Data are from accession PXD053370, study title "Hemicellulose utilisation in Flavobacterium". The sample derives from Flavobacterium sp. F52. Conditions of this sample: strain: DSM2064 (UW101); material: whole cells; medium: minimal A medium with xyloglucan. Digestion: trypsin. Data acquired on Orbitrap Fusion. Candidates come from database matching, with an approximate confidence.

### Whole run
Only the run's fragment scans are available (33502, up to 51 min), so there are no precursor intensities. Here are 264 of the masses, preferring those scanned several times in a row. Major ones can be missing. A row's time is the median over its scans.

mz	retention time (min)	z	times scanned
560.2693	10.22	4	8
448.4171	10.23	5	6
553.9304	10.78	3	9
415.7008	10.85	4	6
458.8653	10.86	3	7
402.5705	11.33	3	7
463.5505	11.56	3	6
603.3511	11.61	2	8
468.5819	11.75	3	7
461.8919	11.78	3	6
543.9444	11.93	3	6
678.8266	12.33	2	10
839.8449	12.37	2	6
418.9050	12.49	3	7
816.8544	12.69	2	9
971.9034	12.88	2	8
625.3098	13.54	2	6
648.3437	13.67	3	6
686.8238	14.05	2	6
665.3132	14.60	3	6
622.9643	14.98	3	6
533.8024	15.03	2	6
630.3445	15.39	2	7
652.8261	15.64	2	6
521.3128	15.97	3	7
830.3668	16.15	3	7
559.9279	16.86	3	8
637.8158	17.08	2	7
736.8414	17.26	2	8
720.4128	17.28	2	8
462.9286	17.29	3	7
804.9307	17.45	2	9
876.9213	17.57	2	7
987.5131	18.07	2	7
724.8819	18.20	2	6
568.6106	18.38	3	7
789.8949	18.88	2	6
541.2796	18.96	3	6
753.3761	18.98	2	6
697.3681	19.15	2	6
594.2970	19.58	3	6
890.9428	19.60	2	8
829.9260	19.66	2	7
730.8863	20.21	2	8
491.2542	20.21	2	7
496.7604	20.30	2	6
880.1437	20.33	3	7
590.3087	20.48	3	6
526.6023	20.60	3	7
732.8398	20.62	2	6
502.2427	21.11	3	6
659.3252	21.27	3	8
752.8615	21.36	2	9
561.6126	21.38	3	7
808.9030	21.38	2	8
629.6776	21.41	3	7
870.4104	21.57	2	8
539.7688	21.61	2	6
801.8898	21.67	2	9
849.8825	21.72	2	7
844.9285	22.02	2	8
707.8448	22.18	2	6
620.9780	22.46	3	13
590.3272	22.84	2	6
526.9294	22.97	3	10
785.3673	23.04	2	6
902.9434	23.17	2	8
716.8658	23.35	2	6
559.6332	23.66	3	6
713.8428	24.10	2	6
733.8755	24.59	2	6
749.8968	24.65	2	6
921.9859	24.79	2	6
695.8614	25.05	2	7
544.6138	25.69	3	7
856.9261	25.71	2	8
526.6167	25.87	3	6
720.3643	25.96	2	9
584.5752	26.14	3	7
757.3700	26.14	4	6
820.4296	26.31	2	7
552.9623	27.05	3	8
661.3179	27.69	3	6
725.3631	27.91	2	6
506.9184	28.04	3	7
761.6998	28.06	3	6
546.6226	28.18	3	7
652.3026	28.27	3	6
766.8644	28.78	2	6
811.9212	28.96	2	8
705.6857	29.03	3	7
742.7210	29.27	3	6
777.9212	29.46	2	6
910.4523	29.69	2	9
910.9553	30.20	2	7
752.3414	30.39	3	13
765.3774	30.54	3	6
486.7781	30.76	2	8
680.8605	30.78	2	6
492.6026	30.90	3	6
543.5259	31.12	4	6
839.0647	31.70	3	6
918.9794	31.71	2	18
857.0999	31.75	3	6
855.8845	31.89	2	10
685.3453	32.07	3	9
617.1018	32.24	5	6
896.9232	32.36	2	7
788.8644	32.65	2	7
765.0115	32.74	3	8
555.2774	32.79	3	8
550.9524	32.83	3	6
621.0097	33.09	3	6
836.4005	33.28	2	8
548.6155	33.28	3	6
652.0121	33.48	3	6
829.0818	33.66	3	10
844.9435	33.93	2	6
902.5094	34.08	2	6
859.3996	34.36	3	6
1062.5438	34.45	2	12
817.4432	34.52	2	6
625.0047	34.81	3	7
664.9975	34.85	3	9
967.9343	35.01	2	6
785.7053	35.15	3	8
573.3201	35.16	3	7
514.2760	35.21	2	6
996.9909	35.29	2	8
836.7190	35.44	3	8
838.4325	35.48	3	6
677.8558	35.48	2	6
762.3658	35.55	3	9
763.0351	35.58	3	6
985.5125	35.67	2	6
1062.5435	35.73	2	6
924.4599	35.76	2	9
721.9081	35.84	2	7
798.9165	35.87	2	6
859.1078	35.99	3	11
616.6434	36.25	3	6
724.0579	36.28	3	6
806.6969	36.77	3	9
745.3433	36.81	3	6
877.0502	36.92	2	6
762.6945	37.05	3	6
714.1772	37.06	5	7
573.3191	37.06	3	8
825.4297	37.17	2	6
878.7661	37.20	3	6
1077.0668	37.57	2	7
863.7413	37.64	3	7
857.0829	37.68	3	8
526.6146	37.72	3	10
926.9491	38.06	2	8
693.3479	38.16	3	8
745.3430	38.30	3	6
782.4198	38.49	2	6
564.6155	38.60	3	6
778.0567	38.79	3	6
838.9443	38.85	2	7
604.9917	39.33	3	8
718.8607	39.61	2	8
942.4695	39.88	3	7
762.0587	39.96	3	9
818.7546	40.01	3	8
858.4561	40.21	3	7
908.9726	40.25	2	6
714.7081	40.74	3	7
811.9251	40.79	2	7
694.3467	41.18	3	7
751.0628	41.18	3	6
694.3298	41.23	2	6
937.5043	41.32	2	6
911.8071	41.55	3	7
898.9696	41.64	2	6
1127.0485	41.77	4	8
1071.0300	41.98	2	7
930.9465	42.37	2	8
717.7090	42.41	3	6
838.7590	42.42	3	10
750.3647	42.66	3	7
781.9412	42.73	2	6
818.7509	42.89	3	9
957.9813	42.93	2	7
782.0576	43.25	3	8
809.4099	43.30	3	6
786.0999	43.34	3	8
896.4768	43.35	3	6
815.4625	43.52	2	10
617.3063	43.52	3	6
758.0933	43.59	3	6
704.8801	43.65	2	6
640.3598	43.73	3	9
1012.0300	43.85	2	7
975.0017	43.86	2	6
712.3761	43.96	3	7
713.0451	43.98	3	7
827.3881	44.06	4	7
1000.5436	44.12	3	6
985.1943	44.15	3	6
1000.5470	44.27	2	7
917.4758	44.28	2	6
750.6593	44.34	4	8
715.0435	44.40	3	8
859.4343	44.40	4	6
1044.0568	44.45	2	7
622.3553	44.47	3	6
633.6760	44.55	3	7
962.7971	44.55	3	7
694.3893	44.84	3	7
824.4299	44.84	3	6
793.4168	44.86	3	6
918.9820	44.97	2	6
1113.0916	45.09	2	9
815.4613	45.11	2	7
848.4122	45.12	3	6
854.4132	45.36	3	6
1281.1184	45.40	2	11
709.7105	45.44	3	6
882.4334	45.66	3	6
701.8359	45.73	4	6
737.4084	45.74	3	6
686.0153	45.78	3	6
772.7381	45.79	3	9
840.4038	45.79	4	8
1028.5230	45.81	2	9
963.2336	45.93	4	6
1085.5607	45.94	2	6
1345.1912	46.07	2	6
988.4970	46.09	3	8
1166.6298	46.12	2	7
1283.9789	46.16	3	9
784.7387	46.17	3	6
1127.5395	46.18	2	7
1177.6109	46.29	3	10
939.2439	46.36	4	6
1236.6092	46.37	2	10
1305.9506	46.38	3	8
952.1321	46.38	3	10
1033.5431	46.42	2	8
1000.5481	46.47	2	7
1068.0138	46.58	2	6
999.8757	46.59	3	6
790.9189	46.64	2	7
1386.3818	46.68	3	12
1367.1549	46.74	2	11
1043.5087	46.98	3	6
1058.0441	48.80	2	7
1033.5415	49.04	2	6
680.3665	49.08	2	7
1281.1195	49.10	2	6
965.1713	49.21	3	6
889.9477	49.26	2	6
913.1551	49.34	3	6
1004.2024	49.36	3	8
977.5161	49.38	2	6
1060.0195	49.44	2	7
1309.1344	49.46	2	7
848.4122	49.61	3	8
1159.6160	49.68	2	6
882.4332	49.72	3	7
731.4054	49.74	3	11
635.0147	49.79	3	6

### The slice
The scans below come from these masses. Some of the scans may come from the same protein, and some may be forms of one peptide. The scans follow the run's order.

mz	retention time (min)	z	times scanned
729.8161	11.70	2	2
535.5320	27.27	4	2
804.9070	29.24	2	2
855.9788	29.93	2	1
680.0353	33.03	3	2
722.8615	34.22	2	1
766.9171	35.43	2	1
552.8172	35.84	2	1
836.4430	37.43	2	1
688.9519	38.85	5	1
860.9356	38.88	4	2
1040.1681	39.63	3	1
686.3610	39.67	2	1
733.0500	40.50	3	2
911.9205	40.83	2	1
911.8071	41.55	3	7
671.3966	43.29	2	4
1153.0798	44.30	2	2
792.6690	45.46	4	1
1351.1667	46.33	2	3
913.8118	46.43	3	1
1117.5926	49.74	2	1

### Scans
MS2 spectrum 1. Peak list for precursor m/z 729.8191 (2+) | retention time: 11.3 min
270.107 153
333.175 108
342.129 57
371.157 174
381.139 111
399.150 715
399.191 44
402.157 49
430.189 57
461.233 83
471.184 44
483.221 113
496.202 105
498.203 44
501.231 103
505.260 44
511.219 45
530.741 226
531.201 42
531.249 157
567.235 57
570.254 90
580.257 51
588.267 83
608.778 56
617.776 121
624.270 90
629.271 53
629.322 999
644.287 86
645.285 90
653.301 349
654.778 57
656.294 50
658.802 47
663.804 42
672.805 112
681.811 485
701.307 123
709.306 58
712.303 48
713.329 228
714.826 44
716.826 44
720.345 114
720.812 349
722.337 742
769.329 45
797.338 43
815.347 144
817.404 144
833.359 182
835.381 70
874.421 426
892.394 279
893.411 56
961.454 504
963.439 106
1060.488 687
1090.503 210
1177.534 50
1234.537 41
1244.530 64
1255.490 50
Peptide call: GPDEPAGDNTTAEGK [99%]
Identified fragments:
270.107 → b3
333.175 → y3
342.129 → int(PDE)
371.157 → a4
381.139 → b4-H2O
399.150 → b4
496.202 → b5
505.260 → y5
530.741 → y11++
567.235 → b6
624.270 → b7
701.307 → y14++
720.345 → y7
720.812 → parent-H2O++
835.381 → y8
892.394 → y9
963.439 → y10
1060.488 → y11
1255.490 → b13

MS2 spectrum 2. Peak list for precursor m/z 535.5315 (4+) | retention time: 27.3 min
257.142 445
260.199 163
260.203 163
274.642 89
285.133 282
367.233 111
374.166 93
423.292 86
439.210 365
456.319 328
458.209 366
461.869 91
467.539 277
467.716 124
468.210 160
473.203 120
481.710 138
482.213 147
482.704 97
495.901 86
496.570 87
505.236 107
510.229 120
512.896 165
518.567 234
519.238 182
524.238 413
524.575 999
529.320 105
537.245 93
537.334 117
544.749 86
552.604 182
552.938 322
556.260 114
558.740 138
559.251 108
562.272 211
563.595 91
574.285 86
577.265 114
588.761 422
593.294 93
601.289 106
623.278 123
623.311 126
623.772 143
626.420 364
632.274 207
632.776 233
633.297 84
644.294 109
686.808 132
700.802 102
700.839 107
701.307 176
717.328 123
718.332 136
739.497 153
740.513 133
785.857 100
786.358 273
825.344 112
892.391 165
Peptide call: HFPGHGNTNVDSHLGLPVLK [99%]
Identified fragments:
257.142 → a2
260.199 → y2
285.133 → b2
367.233 → int(GLPV)
374.166 → b7++
423.292 → int(LPVL)
439.210 → b4
456.319 → y4
467.539 → b13+++
473.203 → b9-NH3++
481.710 → b9++
482.213 → b9++ 13C
505.236 → b14+++
524.238 → b15+++
588.761 → b11++
623.278 → b12-H2O++
623.772 → b12-NH3++
626.420 → y6
632.274 → b12++
632.776 → b12++ 13C
633.297 → b6
700.802 → b13++
739.497 → y7
785.857 → b15++

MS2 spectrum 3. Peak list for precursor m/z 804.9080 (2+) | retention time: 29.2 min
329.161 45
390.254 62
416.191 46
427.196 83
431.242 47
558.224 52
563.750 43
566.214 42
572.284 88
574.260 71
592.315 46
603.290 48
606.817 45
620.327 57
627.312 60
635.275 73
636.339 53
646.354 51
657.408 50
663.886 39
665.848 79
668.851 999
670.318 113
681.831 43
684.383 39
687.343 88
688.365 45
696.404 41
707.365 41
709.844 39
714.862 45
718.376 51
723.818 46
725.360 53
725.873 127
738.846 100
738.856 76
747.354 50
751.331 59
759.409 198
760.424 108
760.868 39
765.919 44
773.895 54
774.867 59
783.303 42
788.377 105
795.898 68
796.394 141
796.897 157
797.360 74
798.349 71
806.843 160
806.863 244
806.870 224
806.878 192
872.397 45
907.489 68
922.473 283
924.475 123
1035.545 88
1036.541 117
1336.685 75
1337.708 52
Peptide call: GTNPGFLYQQNTIR [99%]
Identified fragments:
416.191 → int(NPGF)
427.196 → b5
574.260 → b6
620.327 → y10++
668.851 → y11++
670.318 → b7-NH3
687.343 → b7
725.873 → y12++
759.409 → y6
795.898 → parent-H2O++
796.394 → parent-NH3++
796.897 → parent-NH3++ 13C
922.473 → y7
1035.545 → y8
1336.685 → y11

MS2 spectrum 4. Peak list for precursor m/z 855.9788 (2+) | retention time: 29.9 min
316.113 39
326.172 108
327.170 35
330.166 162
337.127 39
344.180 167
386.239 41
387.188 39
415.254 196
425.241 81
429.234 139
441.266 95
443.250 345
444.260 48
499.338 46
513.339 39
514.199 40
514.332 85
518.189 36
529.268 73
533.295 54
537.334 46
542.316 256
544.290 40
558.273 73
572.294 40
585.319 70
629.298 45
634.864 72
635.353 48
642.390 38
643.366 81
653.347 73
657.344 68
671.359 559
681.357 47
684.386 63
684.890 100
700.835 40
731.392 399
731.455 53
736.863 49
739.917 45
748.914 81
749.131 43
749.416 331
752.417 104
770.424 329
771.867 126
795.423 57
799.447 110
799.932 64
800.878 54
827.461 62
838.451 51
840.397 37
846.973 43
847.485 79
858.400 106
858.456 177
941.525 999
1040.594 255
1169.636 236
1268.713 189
Peptide call: LTEVVEVPLPTKEEK [99%]
Identified fragments:
326.172 → b3-H2O
330.166 → int(TEV)
344.180 → b3
387.188 → y3-H2O
415.254 → a4
425.241 → b4-H2O
429.234 → int(TEVV)
443.250 → b4
533.295 → y4
537.334 → int(PLPTK)
542.316 → b5
585.319 → y10++
634.864 → y11++
643.366 → a6
653.347 → b6-H2O
671.359 → b6
684.386 → y12++
684.890 → y12++ 13C
731.392 → y6
739.917 → y13-H2O++
748.914 → y13++
752.417 → b7-H2O
770.424 → b7
799.447 → y14++
827.461 → y7-NH3
846.973 → parent-H2O++
941.525 → y8
1040.594 → y9
1169.636 → y10
1268.713 → y11

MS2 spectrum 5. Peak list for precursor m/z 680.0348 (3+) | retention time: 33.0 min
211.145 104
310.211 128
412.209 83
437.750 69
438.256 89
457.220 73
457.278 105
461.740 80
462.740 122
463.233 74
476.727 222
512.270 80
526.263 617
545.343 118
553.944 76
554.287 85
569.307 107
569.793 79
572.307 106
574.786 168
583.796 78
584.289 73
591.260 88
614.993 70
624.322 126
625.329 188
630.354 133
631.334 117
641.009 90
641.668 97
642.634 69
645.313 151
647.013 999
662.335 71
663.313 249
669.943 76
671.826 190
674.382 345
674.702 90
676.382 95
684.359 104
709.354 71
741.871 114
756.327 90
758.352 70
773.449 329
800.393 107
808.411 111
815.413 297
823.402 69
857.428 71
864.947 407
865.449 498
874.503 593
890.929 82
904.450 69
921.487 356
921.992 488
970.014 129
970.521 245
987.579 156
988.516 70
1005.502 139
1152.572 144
Peptide call: VPLVFDHNEITVEEIKR [99%]
Identified fragments:
310.211 → b3
437.750 → y7++
457.278 → int(PLVF)
461.740 → b8++
526.263 → b9++
545.343 → y4
572.307 → int(PLVFD)
624.322 → b11-H2O++
647.013 → y16+++
674.382 → y5
684.359 → y11++
741.871 → y12++
773.449 → y6
815.413 → y13++
864.947 → y14++
865.449 → y14++ 13C
874.503 → y7
921.487 → y15++
921.992 → y15++ 13C
970.014 → y16++
970.521 → y16++ 13C
987.579 → y8

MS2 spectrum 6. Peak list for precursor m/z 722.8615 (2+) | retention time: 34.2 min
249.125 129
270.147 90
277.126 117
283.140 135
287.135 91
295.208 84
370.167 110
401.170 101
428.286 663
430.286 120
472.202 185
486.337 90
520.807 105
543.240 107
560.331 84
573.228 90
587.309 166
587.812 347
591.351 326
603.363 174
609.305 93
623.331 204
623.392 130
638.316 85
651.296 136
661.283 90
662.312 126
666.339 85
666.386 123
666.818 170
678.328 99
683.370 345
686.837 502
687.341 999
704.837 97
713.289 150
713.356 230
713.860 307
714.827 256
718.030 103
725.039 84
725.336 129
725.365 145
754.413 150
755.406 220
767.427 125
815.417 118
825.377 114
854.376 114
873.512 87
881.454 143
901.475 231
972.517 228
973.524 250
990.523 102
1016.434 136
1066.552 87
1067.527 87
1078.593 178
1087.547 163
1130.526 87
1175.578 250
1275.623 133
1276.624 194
Peptide call: unassigned
Several fragments fit a peptide of similar m/z: APTSDAFYYPLAK, charge 2, m/z 722.36; its peaks: b3 270.147, y4 428.286, b5 472.202, b6 543.240, y5 591.351, y6 754.413, y8 972.517, b9 1016.434, y9 1087.547, y11 1275.623

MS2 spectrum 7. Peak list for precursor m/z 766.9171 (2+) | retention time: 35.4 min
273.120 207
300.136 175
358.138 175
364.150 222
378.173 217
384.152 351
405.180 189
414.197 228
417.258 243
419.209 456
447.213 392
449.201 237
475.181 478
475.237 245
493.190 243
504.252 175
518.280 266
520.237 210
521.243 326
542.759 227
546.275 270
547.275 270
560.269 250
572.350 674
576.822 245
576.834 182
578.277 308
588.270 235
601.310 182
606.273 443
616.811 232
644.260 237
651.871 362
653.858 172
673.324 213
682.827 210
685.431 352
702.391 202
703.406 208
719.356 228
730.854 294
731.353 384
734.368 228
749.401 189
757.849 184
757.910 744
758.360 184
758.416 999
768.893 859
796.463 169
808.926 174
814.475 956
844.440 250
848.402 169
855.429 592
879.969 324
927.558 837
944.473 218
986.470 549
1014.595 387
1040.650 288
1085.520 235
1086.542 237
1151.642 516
Peptide call: ETFDIIELRPATK [99%]
Identified fragments:
364.150 → int(TFD)
475.181 → b4-H2O
493.190 → b4
572.350 → y5
578.277 → a5
588.270 → b5-H2O
606.273 → b5
651.871 → y11++
685.431 → y6
702.391 → y12++
719.356 → b6
757.910 → parent-H2O++
758.416 → parent-H2O++ 13C
796.463 → y7-H2O
814.475 → y7
848.402 → b7
927.558 → y8
1040.650 → y9

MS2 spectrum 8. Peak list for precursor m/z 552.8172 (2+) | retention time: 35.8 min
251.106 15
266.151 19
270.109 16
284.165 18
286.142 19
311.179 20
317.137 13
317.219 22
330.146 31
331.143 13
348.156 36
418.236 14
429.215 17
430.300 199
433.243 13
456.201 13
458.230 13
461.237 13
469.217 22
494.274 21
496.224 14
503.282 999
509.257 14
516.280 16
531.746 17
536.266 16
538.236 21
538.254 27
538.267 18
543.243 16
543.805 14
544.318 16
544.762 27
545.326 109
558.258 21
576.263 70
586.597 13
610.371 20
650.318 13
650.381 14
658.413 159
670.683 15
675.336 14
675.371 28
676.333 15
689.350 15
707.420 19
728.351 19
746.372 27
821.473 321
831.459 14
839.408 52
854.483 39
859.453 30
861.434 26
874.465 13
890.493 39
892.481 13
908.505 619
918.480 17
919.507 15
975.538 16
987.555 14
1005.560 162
Peptide call: VPSYIDLGLK [99%]
Identified fragments:
266.151 → b3-H2O
284.165 → b3
317.219 → y3
330.146 → int(PSY-H2O)
348.156 → int(PSY)
429.215 → b4-H2O
430.300 → y4
461.237 → int(PSYI)
494.274 → y9-H2O++
503.282 → y9++
543.805 → parent-H2O++
545.326 → y5
576.263 → int(PSYID)
658.413 → y6
675.336 → b6
689.350 → int(PSYIDL)
821.473 → y7
890.493 → y8-H2O
908.505 → y8
987.555 → y9-H2O
1005.560 → y9

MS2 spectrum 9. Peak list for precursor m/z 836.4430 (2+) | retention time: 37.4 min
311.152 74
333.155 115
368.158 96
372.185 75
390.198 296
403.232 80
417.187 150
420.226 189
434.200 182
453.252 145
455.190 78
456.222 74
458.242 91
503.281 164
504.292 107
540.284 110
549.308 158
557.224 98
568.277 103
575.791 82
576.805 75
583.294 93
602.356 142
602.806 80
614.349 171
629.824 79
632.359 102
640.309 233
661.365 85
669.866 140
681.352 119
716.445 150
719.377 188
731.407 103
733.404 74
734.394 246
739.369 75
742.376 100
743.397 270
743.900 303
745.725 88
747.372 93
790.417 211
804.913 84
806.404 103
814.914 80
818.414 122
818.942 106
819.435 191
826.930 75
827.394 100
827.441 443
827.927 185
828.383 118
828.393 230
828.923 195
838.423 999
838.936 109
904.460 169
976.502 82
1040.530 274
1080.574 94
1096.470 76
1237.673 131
Peptide call: KSTTTITSIVGYWSK [90%]
Identified fragments:
420.226 → y3
583.294 → y4
614.349 → b6-H2O
632.359 → b6
640.309 → y5
733.404 → b7
739.369 → y6
827.441 → parent-H2O++
827.927 → parent-NH3++
1040.530 → y9
Apparently also in the isolation window: YFGLSGAANAPYNLGR, charge 2, m/z 835.92; its peaks: b3 368.158, b5 568.277, y6 719.377, y7 790.417, y8 904.460

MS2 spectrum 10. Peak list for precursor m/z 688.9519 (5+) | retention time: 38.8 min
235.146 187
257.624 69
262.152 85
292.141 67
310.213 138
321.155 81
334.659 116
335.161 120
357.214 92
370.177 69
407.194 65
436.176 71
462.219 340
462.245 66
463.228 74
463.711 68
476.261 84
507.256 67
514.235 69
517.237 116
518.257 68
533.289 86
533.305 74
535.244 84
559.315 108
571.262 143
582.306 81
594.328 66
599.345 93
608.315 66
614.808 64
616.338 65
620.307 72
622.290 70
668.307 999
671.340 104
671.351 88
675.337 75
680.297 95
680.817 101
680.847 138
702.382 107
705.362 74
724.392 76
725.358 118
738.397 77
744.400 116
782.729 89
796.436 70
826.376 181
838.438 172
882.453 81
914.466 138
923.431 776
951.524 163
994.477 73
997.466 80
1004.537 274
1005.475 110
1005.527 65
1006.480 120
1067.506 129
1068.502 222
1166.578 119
Peptide call: YVGSGFSVGLQGSVNKIDKYVTFAPSAPGHDSR [90%]
Identified fragments:
235.146 → a2
257.624 → y4++
262.152 → y2
292.141 → int(PGH)
334.659 → y6++
357.214 → int(KID)
370.177 → y7++
407.194 → b4
462.219 → y9++
514.235 → y4
571.262 → y5
668.307 → y6
671.340 → y13++
680.297 → b7-H2O
782.729 → y22+++
826.376 → y8
838.438 → b17-H2O++
923.431 → y9
994.477 → y10

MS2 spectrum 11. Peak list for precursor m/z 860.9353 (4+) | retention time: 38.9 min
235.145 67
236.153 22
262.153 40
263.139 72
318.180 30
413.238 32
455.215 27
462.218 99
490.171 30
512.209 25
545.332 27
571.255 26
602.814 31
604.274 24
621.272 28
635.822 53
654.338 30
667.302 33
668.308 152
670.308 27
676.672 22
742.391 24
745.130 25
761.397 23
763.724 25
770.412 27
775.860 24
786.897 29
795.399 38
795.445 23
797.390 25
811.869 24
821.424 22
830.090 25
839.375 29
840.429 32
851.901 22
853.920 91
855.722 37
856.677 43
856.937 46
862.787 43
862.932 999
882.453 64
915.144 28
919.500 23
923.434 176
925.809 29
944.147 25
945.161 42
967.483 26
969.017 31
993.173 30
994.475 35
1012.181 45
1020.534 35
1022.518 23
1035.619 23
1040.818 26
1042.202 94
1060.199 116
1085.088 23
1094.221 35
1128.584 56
Same neutral mass as scan 10, in a different charge state and at about the same time. Shared peaks include that scan's y2, y5, y6, y9, y9++ and y10.
Peptide call: YVGSGFSVGLQGSVNKIDKYVTFAPSAPGHDSR [90%]
Identified fragments:
235.145 → a2
262.153 → y2
263.139 → b2
462.218 → y9++
571.255 → y5
668.308 → y6
763.724 → y21+++
795.399 → y31++++
797.390 → b8
856.677 → parent-NH3++++
915.144 → y26+++
923.434 → y9
944.147 → y27+++
967.483 → b10
969.017 → b19++
993.173 → y28+++
994.475 → y10
1012.181 → y29+++
1060.199 → y31+++

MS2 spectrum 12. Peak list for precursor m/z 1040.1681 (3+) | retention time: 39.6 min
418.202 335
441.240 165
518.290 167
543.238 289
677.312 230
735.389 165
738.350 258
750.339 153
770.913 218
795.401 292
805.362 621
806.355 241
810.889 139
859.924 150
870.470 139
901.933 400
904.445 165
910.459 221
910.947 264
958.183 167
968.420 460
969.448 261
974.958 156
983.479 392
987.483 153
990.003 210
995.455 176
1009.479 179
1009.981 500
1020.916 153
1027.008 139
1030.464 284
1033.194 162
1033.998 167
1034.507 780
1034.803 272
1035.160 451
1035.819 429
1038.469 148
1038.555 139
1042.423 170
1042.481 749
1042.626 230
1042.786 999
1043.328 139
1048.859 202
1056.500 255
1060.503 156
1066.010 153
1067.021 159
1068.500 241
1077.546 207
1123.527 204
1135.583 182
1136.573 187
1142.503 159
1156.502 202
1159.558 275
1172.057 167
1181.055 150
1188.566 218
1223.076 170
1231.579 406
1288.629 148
Peptide call: unknown

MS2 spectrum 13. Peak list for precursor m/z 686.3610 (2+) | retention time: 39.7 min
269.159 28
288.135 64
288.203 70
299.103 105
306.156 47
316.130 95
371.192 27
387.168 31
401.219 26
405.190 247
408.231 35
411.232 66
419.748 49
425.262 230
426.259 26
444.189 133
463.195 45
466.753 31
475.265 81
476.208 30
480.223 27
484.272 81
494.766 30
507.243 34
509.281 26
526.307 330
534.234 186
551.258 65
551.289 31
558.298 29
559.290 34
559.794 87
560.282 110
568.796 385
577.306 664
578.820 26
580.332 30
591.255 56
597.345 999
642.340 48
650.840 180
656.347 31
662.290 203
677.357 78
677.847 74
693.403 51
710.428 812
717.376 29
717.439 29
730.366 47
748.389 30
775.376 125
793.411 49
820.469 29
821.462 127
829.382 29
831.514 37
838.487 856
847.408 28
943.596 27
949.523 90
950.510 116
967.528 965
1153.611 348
Peptide call: AFWEQIATHLR [99%]
Identified fragments:
288.135 → int(WE-CO)
288.203 → y2
316.130 → int(WE)
371.192 → int(EQI)
405.190 → b3
408.231 → y3-NH3
411.232 → y7-NH3++
419.748 → y7++
425.262 → y3
444.189 → int(WEQ)
463.195 → int(FWE)
475.265 → y8-H2O++
484.272 → y8++
509.281 → y4-NH3
526.307 → y4
534.234 → b4
568.796 → y9-NH3++
577.306 → y9++
591.255 → int(FWEQ)
597.345 → y5
650.840 → y10++
662.290 → b5
677.357 → parent-H2O++
677.847 → parent-NH3++
693.403 → y6-NH3
710.428 → y6
775.376 → b6
820.469 → y7-H2O
821.462 → y7-NH3
829.382 → b7-NH3
838.487 → y7
949.523 → y8-H2O
950.510 → y8-NH3
967.528 → y8
1153.611 → y9

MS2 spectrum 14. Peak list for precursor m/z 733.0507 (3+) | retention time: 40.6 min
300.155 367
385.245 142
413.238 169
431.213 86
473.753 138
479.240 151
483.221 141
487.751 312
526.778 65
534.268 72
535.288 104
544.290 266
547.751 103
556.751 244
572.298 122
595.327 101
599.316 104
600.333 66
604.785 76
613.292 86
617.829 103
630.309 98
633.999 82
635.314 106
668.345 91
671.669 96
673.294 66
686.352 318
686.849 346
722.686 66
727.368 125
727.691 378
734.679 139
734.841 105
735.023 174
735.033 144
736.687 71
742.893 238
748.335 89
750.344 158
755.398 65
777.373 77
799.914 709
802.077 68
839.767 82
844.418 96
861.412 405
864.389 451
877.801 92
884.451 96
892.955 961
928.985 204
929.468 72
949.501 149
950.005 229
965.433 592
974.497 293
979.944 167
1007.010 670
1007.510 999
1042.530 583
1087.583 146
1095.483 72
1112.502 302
Peptide call: IADLWNIIDGNREEWKPK [90%]
Identified fragments:
300.155 → b3
385.245 → a4
413.238 → b4
572.298 → y9++
599.316 → b5
686.352 → y11++
686.849 → y11++ 13C
727.368 → parent-NH3+++
742.893 → y12++
799.914 → y13++
892.955 → y14++
949.501 → y15++
950.005 → y15++ 13C
1007.010 → y16++
1007.510 → y16++ 13C
1042.530 → y17++
Apparently also in the isolation window: MDKNTTGLLLFTNDTDMIR, charge 3, m/z 733.70; its peaks: y4 534.268, y5 635.314, y6 750.344, b8 861.412, y7 864.389, y8 965.433, b9 974.497, b10 1087.583, y9 1112.502

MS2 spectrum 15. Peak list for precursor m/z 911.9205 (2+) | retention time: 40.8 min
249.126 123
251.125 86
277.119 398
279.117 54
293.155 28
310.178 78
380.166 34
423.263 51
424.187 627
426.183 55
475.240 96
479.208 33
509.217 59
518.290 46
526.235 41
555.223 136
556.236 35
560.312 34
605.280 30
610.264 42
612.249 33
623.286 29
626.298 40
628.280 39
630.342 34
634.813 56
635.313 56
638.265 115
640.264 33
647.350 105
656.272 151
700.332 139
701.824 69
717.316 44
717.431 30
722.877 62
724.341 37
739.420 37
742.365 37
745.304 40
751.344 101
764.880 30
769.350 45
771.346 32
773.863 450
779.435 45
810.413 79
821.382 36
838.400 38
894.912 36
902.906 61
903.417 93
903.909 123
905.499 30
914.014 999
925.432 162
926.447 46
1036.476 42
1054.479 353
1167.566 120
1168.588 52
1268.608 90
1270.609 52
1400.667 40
Peptide call: FEFMTIEDYSHLYK [99%]
Identified fragments:
249.126 → a2
277.119 → b2
279.117 → int(FM)
293.155 → y2-NH3
310.178 → y2
380.166 → int(FMT)
423.263 → y3
424.187 → b3
555.223 → b4
560.312 → y4
626.298 → y10-NH3++
628.280 → a5
634.813 → y10++
635.313 → y10++ 13C
638.265 → b5-H2O
647.350 → y5
656.272 → b5
700.332 → y11++
751.344 → b6-H2O
769.350 → b6
773.863 → y12++
810.413 → y6
838.400 → y13++
902.906 → parent-H2O++
903.417 → parent-NH3++
925.432 → y7
1036.476 → y8-H2O
1054.479 → y8
1167.566 → y9
1268.608 → y10

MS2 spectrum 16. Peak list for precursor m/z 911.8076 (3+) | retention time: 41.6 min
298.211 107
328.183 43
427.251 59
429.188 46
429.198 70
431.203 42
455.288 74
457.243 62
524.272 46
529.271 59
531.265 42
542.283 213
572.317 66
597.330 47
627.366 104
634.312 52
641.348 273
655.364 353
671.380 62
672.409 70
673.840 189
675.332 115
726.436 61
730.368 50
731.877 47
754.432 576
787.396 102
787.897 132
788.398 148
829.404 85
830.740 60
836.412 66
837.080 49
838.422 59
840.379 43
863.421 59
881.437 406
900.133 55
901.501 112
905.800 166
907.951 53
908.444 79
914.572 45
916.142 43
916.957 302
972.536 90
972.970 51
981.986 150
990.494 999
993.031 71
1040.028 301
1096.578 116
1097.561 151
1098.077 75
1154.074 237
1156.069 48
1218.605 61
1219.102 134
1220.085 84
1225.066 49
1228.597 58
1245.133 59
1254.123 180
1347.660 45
Peptide call: not identified
Several fragments fit a peptide of similar m/z: LIAEDLVFASTNLPTEAYNVKPNGR, charge 3, m/z 911.48; its peaks: b3 298.211, b5 542.283, b6 655.364, b7 754.432, b8 901.501, b9 972.536

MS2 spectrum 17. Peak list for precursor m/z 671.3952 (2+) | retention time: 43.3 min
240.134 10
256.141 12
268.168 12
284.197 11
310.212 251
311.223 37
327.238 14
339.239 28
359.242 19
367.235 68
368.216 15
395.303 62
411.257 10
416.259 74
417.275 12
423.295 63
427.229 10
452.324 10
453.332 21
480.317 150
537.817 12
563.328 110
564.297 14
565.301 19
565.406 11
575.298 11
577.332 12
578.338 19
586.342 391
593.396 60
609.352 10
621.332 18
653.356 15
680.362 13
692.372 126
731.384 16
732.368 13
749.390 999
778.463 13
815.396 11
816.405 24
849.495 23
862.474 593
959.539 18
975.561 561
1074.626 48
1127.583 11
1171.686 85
Peptide call: GIPVLLGEFGAIR [99%]
Identified fragments:
268.168 → b3
284.197 → int(LLG)
310.212 → int(IPV)
339.239 → a4
359.242 → y3
367.235 → b4
416.259 → y4
423.295 → int(IPVL)
452.324 → a5
480.317 → b5
537.817 → y10++
563.328 → y5
565.406 → a6
577.332 → y11-H2O++
586.342 → y11++
593.396 → b6
692.372 → y6
731.384 → y7-H2O
732.368 → y7-NH3
749.390 → y7
862.474 → y8
975.561 → y9
1074.626 → y10
1171.686 → y11

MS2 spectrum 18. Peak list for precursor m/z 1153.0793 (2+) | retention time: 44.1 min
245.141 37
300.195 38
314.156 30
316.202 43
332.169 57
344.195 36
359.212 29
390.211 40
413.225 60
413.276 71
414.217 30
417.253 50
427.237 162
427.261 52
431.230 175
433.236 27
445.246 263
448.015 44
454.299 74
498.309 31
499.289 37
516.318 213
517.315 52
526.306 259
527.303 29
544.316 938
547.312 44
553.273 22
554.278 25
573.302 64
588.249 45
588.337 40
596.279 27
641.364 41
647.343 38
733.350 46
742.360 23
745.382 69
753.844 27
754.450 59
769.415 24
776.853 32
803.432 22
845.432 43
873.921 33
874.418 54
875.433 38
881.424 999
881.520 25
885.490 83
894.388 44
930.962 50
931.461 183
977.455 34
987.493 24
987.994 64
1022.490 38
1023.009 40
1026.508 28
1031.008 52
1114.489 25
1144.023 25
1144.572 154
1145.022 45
Peptide call: none found

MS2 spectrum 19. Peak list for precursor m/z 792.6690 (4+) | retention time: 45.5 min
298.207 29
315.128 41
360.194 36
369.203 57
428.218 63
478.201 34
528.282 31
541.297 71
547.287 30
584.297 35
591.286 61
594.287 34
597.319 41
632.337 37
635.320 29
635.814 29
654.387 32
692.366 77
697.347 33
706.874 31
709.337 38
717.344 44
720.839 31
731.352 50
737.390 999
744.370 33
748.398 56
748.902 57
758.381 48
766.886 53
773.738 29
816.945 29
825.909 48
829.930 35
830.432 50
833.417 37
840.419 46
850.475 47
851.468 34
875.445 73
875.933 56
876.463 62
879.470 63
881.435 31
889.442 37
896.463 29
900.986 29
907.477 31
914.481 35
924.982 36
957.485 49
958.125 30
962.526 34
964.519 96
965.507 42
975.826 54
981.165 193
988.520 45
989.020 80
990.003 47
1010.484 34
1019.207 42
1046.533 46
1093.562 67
Peptide call: LIAENLIQELDKDYVFAVENIPENHLK [99%]
Identified fragments:
298.207 → b3
315.128 → int(AEN)
360.194 → y6-H2O++
369.203 → y6++
478.201 → int(PENH)
541.297 → b5
547.287 → y9++
591.286 → int(PENHL)
632.337 → y11++
654.387 → b6
697.347 → y12-NH3++
737.390 → y6
748.398 → b13++
748.902 → b13++ 13C
758.381 → y19+++
829.930 → b14++
830.432 → b14++ 13C
850.475 → y7
876.463 → y22+++
879.470 → b15++
914.481 → y23+++
957.485 → y24+++
964.519 → y8
981.165 → y25+++
988.520 → b17++
989.020 → b17++ 13C
1093.562 → y9

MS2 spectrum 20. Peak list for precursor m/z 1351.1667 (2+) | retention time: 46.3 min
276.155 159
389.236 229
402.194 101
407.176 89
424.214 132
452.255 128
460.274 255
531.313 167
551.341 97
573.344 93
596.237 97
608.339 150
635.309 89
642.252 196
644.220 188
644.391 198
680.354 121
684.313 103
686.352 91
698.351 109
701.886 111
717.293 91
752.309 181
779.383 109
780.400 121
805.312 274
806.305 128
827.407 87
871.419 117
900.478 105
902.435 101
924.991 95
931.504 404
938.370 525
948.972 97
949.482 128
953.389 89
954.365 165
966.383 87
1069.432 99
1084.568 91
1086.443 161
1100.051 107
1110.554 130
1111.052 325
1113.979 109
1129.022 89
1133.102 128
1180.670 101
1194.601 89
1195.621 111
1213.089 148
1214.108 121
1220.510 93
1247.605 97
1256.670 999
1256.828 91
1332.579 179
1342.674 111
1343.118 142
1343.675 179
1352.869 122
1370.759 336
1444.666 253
Peptide call: unassigned
Several fragments fit a peptide of similar m/z: YLSGDTDADFFVLPDIGTEIAAIEK, charge 2, m/z 1350.67; its peaks: y2 276.155, y4 460.274, y5 531.313, b7 752.309, y9 931.504, b9 938.370, y12 1256.670, b13 1444.666

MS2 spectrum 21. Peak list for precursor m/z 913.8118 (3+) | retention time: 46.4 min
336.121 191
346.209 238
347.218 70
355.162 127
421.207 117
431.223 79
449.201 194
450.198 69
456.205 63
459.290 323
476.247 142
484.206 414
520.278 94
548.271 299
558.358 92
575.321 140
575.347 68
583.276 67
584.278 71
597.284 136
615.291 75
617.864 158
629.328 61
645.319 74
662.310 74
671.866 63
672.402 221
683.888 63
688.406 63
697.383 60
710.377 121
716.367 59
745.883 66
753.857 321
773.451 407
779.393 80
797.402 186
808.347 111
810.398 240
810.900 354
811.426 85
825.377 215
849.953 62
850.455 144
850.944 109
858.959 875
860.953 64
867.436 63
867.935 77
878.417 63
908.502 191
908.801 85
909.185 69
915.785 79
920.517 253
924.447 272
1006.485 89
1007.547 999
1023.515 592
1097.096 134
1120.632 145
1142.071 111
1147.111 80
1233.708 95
Peptide call: DYGLVNYVVPQEELLSFTNVIAQK [99%]
Identified fragments:
336.121 → b3
346.209 → y3
355.162 → int(PQE)
421.207 → a4
449.201 → b4
450.198 → int(SFTN)
459.290 → y4
476.247 → int(VNYV)
484.206 → int(PQEE)
520.278 → a5
548.271 → b5
558.358 → y5
597.284 → int(PQEEL)
662.310 → b6
672.402 → y6
773.451 → y7
808.347 → b7-NH3
825.377 → b7
849.953 → y15-H2O++
850.455 → y15-NH3++
858.959 → y15++
908.502 → y16++
920.517 → y8
924.447 → b8
1006.485 → b9-NH3
1007.547 → y9
1023.515 → b9
1120.632 → y10
1233.708 → y11

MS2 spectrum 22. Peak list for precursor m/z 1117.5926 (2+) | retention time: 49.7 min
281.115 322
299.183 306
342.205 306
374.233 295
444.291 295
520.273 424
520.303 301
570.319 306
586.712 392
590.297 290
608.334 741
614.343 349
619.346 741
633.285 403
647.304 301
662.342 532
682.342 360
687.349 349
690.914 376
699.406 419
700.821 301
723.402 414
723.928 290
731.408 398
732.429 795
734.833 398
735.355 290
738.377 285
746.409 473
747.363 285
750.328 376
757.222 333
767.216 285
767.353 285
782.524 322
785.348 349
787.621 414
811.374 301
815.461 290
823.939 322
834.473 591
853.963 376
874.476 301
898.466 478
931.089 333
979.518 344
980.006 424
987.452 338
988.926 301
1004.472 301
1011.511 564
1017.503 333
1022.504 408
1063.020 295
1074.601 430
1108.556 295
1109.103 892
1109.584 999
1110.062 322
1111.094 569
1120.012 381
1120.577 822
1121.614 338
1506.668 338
Peptide call: LYKDVLTFGQNLSFAYINK [90%]
Identified fragments:
374.233 → y3
520.273 → b4
590.297 → y10-H2O++
608.334 → y5
619.346 → b5
732.429 → b6
738.377 → y6-NH3
815.461 → b7-H2O
979.518 → y17++
1109.103 → parent-NH3++

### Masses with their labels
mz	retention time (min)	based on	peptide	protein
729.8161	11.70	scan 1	GPDEPAGDNTTAEGK	-
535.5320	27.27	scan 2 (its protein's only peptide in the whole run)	HFPGHGNTNVDSHLGLPVLK	beta-N-acetylhexosaminidase (A0AAC9GI23) (rests on one peptide)
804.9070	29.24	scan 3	GTNPGFLYQQNTIR	-
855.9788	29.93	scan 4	LTEVVEVPLPTKEEK	-
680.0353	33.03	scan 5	VPLVFDHNEITVEEIKR	-
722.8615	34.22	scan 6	unlabelled	-
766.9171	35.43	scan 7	ETFDIIELRPATK	-
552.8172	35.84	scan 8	VPSYIDLGLK	-
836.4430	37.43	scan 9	KSTTTITSIVGYWSK	-
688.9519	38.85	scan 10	YVGSGFSVGLQGSVNKIDKYVTFAPSAPGHDSR	-
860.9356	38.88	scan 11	YVGSGFSVGLQGSVNKIDKYVTFAPSAPGHDSR	-
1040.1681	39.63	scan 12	unlabelled	-
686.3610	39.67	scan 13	AFWEQIATHLR	Putative endoglucanase/xyloglucanase (A0A444W0R1)
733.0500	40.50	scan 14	IADLWNIIDGNREEWKPK	-
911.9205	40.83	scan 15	FEFMTIEDYSHLYK	-
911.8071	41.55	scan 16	unlabelled	-
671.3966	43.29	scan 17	GIPVLLGEFGAIR	Putative endoglucanase/xyloglucanase (A0A444W0R1)
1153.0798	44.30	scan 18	unlabelled	-
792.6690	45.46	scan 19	LIAENLIQELDKDYVFAVENIPENHLK	-
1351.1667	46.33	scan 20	unlabelled	-
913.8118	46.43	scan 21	DYGLVNYVVPQEELLSFTNVIAQK	-
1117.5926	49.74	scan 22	LYKDVLTFGQNLSFAYINK	-

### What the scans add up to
- Scans 13 and 17: 2 peptides of Putative endoglucanase/xyloglucanase (NU08_1757, A0A444W0R1, Flavobacterium anhuiense). These scans cover residues 262-272 and 413-425 of its 496 residues.